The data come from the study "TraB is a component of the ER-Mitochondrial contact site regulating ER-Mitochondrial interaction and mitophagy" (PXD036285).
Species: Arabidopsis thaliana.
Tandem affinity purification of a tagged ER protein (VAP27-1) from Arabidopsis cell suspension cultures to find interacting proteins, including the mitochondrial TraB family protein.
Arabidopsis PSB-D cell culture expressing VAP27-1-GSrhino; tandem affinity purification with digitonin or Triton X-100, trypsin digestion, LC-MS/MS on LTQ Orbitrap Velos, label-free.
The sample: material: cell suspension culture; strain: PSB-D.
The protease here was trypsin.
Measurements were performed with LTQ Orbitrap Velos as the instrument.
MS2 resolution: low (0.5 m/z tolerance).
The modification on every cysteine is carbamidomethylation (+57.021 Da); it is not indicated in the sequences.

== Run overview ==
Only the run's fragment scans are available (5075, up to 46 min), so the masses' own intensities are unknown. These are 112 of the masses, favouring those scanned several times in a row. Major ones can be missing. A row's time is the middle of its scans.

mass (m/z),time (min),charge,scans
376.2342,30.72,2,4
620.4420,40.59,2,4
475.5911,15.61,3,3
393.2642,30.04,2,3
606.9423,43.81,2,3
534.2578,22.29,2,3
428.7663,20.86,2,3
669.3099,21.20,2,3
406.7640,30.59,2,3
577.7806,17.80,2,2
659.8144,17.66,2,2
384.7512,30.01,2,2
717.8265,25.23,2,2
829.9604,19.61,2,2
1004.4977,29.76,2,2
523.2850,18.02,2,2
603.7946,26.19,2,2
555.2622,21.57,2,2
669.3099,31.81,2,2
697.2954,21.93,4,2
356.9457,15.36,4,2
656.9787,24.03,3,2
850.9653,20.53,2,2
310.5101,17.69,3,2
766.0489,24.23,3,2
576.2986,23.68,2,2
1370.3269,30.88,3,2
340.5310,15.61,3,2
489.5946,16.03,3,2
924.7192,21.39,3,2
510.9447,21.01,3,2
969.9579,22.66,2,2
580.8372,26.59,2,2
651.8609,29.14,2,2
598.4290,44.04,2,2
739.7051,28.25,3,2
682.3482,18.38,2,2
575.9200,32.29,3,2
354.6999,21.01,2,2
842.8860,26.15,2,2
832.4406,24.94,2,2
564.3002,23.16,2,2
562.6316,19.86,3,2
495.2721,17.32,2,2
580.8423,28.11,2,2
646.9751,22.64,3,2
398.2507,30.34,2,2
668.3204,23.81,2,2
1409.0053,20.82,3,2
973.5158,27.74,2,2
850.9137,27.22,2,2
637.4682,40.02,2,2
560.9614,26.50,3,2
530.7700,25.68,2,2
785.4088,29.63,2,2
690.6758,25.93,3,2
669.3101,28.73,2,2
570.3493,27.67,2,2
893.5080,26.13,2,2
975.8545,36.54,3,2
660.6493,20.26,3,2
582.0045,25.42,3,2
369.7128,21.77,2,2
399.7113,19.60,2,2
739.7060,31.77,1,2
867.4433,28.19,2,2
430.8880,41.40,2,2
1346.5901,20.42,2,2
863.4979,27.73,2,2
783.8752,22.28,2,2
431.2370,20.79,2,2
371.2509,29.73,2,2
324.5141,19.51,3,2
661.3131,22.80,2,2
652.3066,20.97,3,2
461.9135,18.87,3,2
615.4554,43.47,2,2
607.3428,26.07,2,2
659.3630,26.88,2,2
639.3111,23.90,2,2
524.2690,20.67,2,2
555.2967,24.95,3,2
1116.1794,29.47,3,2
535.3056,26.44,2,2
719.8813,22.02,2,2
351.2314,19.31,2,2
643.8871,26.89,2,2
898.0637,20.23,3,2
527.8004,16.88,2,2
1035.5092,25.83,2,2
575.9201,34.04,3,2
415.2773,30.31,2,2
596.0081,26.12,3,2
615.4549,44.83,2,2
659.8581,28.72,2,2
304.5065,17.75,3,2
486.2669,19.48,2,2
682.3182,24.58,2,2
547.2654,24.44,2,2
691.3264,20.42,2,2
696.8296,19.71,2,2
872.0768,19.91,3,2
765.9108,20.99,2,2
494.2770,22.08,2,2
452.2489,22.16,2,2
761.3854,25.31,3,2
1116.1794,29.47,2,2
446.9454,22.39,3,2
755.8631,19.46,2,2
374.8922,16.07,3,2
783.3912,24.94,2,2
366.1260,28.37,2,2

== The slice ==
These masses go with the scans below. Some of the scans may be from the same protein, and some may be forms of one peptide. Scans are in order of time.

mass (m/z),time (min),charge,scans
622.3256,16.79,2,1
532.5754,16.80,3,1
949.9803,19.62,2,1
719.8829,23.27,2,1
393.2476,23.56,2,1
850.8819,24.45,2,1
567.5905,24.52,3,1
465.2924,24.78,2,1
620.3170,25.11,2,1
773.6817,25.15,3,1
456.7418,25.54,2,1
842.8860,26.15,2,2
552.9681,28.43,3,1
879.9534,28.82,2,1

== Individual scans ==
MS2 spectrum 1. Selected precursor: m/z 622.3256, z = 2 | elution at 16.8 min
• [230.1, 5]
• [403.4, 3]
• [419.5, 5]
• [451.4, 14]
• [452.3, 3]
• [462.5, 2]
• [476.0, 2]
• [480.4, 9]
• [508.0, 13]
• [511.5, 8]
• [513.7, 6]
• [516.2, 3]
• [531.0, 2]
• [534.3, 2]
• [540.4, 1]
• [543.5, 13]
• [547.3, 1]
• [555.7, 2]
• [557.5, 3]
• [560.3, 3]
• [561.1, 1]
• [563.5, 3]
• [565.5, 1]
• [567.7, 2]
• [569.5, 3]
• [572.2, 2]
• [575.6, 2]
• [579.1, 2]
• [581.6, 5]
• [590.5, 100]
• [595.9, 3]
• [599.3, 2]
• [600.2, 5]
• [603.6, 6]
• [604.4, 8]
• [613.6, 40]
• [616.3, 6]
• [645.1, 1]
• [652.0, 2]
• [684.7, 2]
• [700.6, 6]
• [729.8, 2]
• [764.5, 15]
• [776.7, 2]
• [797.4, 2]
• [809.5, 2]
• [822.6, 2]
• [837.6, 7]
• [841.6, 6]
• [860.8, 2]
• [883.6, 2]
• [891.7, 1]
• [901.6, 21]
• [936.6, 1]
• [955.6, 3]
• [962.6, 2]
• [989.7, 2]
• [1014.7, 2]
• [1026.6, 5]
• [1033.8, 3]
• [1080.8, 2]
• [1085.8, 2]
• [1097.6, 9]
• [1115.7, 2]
Ions assigned:
230.1: b3
403.4: y4
451.4: y8²⁺
480.4: b5
508.0: y9²⁺
543.5: y10²⁺
579.1: y11²⁺
613.6: parent-H2O²⁺
700.6: a7
764.5: y7
841.6: b8
901.6: y8
955.6: b9
1026.6: b10
1097.6: b11
Candidates:
1. SAALHM(ox)TINAAK 0.99

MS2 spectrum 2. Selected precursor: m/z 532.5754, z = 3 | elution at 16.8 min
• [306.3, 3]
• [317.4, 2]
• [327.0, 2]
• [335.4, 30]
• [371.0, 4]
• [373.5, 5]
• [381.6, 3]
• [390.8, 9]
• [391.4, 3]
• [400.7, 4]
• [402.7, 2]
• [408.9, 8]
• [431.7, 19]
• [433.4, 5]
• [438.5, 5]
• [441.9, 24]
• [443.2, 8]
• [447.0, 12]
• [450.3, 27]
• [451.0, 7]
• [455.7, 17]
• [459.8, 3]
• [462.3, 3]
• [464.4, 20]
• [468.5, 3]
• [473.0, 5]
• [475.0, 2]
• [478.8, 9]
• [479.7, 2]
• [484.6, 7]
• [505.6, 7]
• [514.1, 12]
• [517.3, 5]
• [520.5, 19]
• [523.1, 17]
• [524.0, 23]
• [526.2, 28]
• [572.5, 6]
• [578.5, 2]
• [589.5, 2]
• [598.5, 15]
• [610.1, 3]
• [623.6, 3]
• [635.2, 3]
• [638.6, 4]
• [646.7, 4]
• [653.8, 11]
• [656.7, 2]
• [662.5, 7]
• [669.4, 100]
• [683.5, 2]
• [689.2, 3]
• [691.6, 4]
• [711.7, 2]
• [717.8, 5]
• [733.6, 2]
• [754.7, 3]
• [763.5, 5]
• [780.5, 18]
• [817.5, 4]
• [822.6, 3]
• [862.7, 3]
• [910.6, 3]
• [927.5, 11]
Ions assigned:
306.3: y2
335.4: y5²⁺
390.8: b7²⁺
408.9: y6²⁺
443.2: y3
572.5: y4
598.5: y9²⁺
662.5: y10²⁺
669.4: y5
780.5: b7
927.5: b8
Candidates:
1. SGQQHNQFPEHMR 0.99

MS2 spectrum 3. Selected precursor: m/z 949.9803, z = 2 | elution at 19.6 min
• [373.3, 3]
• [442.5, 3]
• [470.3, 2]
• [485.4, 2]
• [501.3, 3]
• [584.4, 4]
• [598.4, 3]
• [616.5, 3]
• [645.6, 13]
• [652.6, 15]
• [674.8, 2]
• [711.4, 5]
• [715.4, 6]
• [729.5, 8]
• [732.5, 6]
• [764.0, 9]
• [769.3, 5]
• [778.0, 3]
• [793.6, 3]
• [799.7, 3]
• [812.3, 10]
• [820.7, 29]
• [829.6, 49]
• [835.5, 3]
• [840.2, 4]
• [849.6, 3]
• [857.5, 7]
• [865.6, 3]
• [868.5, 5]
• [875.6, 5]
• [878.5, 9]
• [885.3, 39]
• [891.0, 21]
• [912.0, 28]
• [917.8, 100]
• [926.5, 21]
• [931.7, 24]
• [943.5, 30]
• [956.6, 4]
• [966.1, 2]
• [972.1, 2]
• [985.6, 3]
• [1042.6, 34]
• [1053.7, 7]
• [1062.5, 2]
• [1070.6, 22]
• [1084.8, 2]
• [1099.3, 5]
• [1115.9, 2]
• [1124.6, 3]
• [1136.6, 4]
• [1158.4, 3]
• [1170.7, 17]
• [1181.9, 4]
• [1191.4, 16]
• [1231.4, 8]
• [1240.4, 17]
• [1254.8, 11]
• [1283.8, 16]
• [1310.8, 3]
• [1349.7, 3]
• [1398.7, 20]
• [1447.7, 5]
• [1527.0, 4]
Ions assigned:
501.3: b5
598.4: b6-H2O
616.5: b6
645.6: y6
711.4: b7-H2O
715.4: y7-NH3
729.5: b7
732.5: y7
764.0: y14²⁺
820.7: y15²⁺
829.6: y8
857.5: b8
926.5: y9-NH3
943.5: y9
956.6: b9
1042.6: y10
1053.7: b10-NH3
1070.6: b10
1170.7: y11
1254.8: b12
1283.8: y12
1398.7: y13
Candidates:
1. GSDIKDLQVNPSPSAQSR 0.99

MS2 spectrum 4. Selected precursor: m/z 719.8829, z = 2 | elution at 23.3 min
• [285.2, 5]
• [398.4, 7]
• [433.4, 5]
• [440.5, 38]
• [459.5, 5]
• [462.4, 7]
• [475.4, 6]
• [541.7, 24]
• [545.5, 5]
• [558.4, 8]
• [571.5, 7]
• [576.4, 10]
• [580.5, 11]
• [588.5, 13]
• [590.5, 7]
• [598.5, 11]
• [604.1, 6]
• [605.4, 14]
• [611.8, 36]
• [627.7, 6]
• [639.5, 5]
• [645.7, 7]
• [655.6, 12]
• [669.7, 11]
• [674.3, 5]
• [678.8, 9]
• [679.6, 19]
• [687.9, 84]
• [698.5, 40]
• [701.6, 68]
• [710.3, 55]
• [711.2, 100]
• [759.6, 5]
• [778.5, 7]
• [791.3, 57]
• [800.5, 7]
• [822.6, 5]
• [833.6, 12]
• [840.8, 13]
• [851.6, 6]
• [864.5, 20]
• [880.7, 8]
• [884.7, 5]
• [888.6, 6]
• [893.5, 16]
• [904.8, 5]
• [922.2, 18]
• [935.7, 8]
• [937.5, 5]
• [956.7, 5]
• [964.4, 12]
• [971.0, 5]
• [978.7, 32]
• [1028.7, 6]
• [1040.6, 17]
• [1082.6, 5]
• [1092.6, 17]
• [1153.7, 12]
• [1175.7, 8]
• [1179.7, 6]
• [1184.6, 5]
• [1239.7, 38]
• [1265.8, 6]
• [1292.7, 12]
Ions assigned:
462.4: b4
475.4: y4
558.4: b5-NH3
571.5: y5-NH3
588.5: y5
711.2: parent-H2O²⁺
833.6: b7-H2O
851.6: b7
864.5: y7
1092.6: y9
1179.7: b10
1239.7: y10
1292.7: b11
Candidates:
1. AKFDIM(ox)ELNTIK 0.99

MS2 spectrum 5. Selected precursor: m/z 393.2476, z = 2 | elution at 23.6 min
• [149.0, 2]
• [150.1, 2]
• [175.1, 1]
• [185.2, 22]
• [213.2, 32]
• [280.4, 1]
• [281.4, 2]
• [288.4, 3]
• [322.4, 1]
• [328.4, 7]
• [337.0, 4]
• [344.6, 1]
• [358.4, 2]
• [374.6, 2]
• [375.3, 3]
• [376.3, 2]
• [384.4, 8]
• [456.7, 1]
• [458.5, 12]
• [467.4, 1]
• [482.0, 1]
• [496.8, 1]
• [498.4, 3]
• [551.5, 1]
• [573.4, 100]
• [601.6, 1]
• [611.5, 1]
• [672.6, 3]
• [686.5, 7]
Ions assigned:
185.2: a2
213.2: b2
288.4: y2
328.4: b3
458.5: y4
498.4: b5
573.4: y5
686.5: y6
Candidates:
1. VLDGLIR 0.98

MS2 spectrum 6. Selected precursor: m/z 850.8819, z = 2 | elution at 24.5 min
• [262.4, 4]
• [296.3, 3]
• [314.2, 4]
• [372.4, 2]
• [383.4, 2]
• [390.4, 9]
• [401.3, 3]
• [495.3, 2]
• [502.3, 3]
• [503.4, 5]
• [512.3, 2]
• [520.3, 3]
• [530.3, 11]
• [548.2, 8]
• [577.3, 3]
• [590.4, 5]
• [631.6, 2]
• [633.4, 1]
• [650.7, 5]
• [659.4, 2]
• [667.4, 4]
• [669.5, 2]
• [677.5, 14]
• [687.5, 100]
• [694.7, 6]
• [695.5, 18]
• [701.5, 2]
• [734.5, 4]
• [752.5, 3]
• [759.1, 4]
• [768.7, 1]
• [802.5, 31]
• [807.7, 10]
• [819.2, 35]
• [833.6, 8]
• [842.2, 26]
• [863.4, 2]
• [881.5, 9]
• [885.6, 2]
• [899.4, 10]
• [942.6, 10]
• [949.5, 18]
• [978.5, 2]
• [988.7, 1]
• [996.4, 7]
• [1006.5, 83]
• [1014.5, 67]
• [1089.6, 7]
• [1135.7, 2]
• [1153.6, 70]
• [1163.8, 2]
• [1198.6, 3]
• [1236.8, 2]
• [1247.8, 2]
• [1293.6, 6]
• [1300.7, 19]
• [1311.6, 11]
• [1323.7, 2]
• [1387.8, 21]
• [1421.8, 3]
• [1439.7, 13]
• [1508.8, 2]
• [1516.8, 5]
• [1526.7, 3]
Ions assigned:
262.4: y2
296.3: b3-H2O
314.2: b3
390.4: y3
401.3: b4
503.4: y4
520.3: a5
530.3: b5-H2O
548.2: b5
577.3: y10²⁺
590.4: y5
667.4: a6
669.5: y6-H2O
677.5: b6-H2O
687.5: y6
695.5: b6
734.5: b7-H2O
752.5: b7
759.1: y13²⁺
802.5: y7
807.7: y14²⁺
842.2: parent-H2O²⁺
881.5: b8-H2O
899.4: b8
949.5: y8
996.4: b9-H2O
1006.5: y9
1014.5: b9
1135.7: y10-H2O
1153.6: y10
1198.6: b11
1293.6: b12-H2O
1300.7: y11
1311.6: b12
1387.8: y12
1421.8: b13-H2O
1439.7: b13
1508.8: b14-H2O
1516.8: y13
1526.7: b14
Candidates:
1. SPESFFGM(ox)DPSLQSR 0.99

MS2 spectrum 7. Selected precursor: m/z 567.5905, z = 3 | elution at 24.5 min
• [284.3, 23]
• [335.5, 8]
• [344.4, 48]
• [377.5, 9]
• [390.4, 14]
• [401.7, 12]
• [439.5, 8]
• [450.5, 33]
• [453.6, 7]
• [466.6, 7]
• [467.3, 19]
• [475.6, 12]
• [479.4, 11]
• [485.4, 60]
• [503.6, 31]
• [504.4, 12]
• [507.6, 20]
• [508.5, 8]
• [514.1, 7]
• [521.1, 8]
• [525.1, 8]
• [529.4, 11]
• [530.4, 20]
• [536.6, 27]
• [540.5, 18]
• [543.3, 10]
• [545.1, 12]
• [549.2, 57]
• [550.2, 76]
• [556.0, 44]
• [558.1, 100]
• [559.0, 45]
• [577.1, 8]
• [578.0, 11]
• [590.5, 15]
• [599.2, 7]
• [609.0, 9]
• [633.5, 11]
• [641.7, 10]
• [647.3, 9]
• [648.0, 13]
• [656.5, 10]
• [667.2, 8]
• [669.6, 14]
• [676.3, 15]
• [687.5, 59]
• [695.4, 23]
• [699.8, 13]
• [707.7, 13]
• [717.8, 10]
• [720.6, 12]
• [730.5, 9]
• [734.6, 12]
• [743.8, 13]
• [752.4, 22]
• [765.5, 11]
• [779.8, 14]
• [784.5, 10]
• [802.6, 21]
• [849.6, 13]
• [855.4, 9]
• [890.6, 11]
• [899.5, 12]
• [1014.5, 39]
Same neutral mass as scan 6, in a different charge state and at about the same time. Shared peaks include that scan's b7, b8, b9, y3, y4, y5, y6 and y7.
Ions assigned:
344.4: y6²⁺
390.4: y3
450.5: b8²⁺
466.6: y8-H2O²⁺
475.6: y8²⁺
503.6: y4
504.4: y4+i
530.4: b5-H2O
590.5: y5
656.5: b12²⁺
669.6: y6-H2O
687.5: y6
695.4: b6
720.6: b13²⁺
752.4: b7
802.6: y7
899.5: b8
1014.5: b9
Candidates:
1. SPESFFGM(ox)DPSLQSR 0.99

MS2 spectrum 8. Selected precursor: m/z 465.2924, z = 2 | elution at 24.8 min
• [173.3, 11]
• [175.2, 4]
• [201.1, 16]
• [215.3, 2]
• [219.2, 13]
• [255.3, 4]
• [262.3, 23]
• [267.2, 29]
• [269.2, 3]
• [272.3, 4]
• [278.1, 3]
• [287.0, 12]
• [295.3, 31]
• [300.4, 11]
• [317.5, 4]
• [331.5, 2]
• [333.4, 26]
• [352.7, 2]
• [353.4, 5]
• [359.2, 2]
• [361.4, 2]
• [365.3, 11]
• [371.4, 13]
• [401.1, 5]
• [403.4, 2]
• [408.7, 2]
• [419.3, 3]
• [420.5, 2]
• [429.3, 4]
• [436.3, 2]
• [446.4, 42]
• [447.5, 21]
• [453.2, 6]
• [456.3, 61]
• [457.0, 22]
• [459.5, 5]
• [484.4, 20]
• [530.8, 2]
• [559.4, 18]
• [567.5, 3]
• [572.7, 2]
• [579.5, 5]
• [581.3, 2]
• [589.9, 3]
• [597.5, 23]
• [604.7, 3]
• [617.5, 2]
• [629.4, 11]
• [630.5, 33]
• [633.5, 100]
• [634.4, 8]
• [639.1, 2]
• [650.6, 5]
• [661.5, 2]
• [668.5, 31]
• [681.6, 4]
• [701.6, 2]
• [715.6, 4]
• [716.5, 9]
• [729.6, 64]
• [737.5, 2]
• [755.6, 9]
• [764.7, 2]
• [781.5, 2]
Ions assigned:
173.3: a2
175.2: y1
201.1: b2
262.3: y2
272.3: a3
300.4: b3
333.4: y3
353.4: b4-H2O
365.3: y7²⁺
371.4: b4
446.4: y4
456.3: parent-H2O²⁺
484.4: b5
559.4: y5
579.5: b6-H2O
597.5: b6
630.5: y6
650.6: b7-H2O
668.5: b7
729.6: y7
737.5: b8-H2O
755.6: b8
Candidates:
1. SIVALIASR 0.99

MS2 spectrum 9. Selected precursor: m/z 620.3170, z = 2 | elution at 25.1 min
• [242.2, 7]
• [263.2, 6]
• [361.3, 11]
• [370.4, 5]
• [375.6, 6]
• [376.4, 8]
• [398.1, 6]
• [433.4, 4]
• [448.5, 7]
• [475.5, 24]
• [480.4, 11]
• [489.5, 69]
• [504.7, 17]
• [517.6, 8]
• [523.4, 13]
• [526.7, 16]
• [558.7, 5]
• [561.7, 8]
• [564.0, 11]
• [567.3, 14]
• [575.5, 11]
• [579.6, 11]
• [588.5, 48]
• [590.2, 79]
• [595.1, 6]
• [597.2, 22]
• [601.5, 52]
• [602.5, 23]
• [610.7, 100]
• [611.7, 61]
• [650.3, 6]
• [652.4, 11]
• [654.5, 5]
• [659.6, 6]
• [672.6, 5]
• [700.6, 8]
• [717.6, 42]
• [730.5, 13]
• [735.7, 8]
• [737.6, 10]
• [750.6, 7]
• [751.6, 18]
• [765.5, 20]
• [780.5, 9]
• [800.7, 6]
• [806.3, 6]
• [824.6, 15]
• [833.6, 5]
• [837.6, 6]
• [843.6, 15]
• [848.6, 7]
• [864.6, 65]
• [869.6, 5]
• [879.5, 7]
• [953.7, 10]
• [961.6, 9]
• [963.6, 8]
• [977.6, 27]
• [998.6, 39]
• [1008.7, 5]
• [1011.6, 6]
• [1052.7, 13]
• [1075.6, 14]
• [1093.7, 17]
Against scan 4, this peptide measures about 199.13 Da lighter. Recurring here: scan 4's y4, y5 and y7. Shifted by that mass: scan 4's b4 to 263.2 (b2 here), b7 to 652.4 (b5 here), b11 to 1093.7 (b9 here).
Ions assigned:
242.2: y2-H2O
263.2: b2
361.3: y3
376.4: b3
475.5: y4
480.4: y8-H2O²⁺
489.5: y8²⁺
523.4: b4
588.5: y5
652.4: b5
700.6: y6-NH3
717.6: y6
765.5: b6
864.6: y7
879.5: b7
963.6: b8-NH3
977.6: y8
1075.6: b9-H2O or y9-NH3
1093.7: b9
Candidates:
1. FDIM(ox)ELNTIK 0.99

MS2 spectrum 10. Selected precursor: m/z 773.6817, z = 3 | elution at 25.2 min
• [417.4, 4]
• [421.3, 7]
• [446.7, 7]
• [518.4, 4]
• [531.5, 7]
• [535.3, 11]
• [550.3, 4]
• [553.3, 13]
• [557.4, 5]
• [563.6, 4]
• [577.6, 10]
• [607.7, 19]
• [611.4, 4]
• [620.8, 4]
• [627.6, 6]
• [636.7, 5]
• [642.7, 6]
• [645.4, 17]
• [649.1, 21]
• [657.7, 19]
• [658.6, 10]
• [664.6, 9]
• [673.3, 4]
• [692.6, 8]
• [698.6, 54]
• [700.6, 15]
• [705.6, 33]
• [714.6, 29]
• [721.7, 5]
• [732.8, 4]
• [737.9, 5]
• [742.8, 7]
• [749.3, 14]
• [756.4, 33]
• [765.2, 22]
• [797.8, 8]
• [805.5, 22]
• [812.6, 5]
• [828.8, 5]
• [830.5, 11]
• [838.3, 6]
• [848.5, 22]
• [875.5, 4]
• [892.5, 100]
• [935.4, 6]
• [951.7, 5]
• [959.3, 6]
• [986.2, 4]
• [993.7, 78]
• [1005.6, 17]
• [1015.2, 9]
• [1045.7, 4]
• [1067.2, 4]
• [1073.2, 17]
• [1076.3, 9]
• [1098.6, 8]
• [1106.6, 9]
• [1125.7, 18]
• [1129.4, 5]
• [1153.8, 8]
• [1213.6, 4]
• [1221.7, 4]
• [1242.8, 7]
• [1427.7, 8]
Ions assigned:
531.5: y4
557.4: b5-NH3
607.7: b10²⁺
611.4: y10²⁺
645.4: y5
649.1: b11-H2O²⁺
657.7: b11²⁺ or y16-H2O³⁺
705.6: b12-H2O²⁺
714.6: b12²⁺
805.5: y6
875.5: y7-NH3
892.5: y7
1005.6: y8
1073.2: b18²⁺
1076.3: y17²⁺
1098.6: b9
1106.6: y9
1213.6: b10
1221.7: y10
1427.7: b12
Candidates:
1. PAYNKDDFFDTISCNQLDR 0.99

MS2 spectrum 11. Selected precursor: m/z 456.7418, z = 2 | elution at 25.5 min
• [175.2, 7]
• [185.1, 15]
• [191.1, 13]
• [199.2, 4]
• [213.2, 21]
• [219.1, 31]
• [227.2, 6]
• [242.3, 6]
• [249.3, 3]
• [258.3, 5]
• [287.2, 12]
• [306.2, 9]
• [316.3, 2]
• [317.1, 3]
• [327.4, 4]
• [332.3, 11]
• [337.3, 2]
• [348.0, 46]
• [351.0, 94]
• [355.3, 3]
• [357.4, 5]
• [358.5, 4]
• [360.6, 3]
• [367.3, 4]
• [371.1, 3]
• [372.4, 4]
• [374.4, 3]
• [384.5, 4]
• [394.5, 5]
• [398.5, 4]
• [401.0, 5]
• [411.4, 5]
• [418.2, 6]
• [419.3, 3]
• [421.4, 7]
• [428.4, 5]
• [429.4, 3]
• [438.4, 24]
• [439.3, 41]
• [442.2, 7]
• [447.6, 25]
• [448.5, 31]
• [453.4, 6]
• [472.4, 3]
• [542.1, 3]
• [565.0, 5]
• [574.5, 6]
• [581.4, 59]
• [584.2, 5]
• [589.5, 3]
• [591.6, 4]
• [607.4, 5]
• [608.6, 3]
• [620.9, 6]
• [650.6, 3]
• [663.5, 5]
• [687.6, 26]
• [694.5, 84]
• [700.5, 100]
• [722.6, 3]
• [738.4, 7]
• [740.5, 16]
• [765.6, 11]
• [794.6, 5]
Ions assigned:
175.2: y1
191.1: a2
219.1: b2
306.2: y2
332.3: b3
348.0: y5²⁺
447.6: parent-H2O²⁺
453.4: y3
581.4: y4
589.5: b5-H2O
607.4: b5
694.5: y5
738.4: b6
765.6: y6
Candidates:
1. FAIQFMR 0.99

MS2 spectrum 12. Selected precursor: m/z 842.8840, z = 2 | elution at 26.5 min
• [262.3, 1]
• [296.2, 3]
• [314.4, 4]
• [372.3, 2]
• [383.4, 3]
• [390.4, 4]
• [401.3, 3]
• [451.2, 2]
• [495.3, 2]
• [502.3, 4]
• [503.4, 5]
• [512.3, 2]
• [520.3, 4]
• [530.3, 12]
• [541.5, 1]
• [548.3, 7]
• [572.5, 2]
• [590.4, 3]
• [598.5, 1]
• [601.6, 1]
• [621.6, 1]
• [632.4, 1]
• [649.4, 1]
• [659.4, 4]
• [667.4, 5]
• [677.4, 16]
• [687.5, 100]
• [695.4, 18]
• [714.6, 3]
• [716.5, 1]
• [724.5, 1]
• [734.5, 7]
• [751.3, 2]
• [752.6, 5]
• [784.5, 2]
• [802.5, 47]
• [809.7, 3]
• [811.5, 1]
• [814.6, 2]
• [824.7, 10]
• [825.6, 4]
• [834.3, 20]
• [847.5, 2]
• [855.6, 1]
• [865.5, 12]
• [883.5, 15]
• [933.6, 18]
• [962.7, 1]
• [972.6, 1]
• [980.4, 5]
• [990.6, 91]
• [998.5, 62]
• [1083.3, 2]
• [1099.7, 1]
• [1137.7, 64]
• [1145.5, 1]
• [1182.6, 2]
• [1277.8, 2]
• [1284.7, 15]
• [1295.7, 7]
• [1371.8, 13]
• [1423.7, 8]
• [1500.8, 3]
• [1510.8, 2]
Relative to scan 6, this peptide measures about 16.00 Da lighter. Recurring here: scan 6's b6, b7, y2, y3, y4, y5, y6 and y7. Shifted by that mass: scan 6's b8 to 883.5, b9 to 998.5, b11 to 1182.6, b12 to 1295.7, b13 to 1423.7.
Ions assigned:
262.3: y2
296.2: b3-H2O
314.4: b3
383.4: b4-H2O
390.4: y3
401.3: b4
503.4: y4
520.3: a5
530.3: b5-H2O
548.3: b5
572.5: y5-H2O
590.4: y5
667.4: a6
677.4: b6-H2O
687.5: y6
695.4: b6
734.5: b7-H2O
752.6: b7
784.5: y7-H2O
802.5: y7
834.3: parent-H2O²⁺
865.5: b8-H2O
883.5: b8
933.6: y8
972.6: y9-H2O
980.4: b9-H2O
990.6: y9
998.5: b9
1137.7: y10
1182.6: b11
1284.7: y11
1295.7: b12
1371.8: y12
1423.7: b13
1500.8: y13
1510.8: b14
Candidates:
1. SPESFFGMDPSLQSR 0.99

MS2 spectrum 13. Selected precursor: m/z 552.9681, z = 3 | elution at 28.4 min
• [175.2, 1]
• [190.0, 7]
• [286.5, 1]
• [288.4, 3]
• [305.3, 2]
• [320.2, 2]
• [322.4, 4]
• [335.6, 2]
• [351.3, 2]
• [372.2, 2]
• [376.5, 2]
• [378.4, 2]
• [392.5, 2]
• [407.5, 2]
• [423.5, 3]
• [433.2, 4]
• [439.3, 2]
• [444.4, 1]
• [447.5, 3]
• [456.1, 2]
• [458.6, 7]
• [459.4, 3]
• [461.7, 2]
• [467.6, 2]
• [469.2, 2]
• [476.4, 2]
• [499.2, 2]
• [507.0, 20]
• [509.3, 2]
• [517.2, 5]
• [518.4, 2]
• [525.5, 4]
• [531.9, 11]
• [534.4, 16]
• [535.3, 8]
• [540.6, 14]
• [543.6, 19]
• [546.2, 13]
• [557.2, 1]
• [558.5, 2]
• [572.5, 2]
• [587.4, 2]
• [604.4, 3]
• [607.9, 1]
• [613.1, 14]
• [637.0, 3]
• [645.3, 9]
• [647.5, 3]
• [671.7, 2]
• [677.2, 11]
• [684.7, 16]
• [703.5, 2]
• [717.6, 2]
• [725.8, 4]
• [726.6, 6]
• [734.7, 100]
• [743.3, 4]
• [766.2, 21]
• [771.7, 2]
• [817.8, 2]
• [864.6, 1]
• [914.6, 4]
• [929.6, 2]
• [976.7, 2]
Ions assigned:
190.0: b1
433.2: b3
507.0: y8²⁺
546.2: b4
613.1: y10²⁺
645.3: b5
677.2: y11²⁺
684.7: b11-H2O²⁺ or b11-NH3²⁺
734.7: y12²⁺
Candidates:
1. (ac)-M(ox)DQLVNFIIRPPR 0.99

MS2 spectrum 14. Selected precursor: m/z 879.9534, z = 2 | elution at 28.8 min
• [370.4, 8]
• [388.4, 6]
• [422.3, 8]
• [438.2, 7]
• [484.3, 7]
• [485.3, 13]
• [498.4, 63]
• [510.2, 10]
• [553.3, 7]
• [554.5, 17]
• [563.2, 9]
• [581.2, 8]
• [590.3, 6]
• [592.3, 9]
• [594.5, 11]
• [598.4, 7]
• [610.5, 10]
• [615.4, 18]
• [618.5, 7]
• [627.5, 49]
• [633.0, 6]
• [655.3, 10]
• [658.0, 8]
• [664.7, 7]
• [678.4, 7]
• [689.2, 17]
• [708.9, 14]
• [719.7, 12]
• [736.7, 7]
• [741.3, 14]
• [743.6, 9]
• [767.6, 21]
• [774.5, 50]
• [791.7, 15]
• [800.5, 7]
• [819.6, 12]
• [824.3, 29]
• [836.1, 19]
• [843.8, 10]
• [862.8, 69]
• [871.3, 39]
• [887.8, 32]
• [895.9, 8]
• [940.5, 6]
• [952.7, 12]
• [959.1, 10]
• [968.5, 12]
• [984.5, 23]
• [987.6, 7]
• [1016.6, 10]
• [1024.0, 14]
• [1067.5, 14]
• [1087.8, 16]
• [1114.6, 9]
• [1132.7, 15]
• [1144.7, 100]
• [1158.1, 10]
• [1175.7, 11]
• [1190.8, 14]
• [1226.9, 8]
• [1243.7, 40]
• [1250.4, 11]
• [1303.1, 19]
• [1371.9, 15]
Ions assigned:
370.4: b4-H2O
388.4: b4
484.3: b5-H2O
485.3: b5-NH3
498.4: y4
598.4: b6-NH3
610.5: y5-NH3
615.4: b6
627.5: y5
655.3: b7-NH3
743.6: b8
774.5: y6
871.3: parent-H2O²⁺
887.8: y7
968.5: b10-NH3
1016.6: y8
1087.8: y9
1114.6: b11-H2O
1132.7: b11
1144.7: y10
1243.7: b12-H2O
1371.9: y12
Candidates:
1. NGTDNIGAEIFEPLIR 0.99

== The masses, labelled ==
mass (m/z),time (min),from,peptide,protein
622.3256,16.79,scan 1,SAALHM(ox)TINAAK,CCT6A (or a close relative)
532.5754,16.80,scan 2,SGQQHNQFPEHMR,DCP5-L
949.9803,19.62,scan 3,GSDIKDLQVNPSPSAQSR,DCP5-L
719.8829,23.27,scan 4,AKFDIM(ox)ELNTIK,Serine aminopeptidase S33 domain-containing protein (A0A5S9XFC1)
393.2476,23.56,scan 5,VLDGLIR,Serine aminopeptidase S33 domain-containing protein (A0A5S9XFC1)
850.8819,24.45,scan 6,SPESFFGM(ox)DPSLQSR,a variant or close relative of DCP5-L
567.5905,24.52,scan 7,SPESFFGM(ox)DPSLQSR,a variant or close relative of DCP5-L
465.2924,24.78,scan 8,SIVALIASR,At1g10490 (or a close relative)
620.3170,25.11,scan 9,FDIM(ox)ELNTIK,Serine aminopeptidase S33 domain-containing protein (A0A5S9XFC1)
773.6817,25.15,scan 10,PAYNKDDFFDTISCNQLDR,DCP5-L
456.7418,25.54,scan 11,FAIQFMR,Serine aminopeptidase S33 domain-containing protein (A0A5S9XFC1)
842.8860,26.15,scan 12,SPESFFGMDPSLQSR,a variant or close relative of DCP5-L
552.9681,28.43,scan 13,(ac)-M(ox)DQLVNFIIRPPR,Serine aminopeptidase S33 domain-containing protein (A0A5S9XFC1)
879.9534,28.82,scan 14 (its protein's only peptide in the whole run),NGTDNIGAEIFEPLIR,At1g60770 (rests on one peptide)

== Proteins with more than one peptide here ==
- Scans 2, 3, 6, 7, 10 and 12: 4 peptides of Decapping 5-like protein (DCP5-L, Q9FH77) or of its close relatives.
- Scans 4, 5, 9, 11 and 13: 5 peptides of Serine aminopeptidase S33 domain-containing protein (At3g23540, A0A5S9XFC1). These scans cover residues 1-13, 193-199, 206-217 and 549-555 of its 566 residues.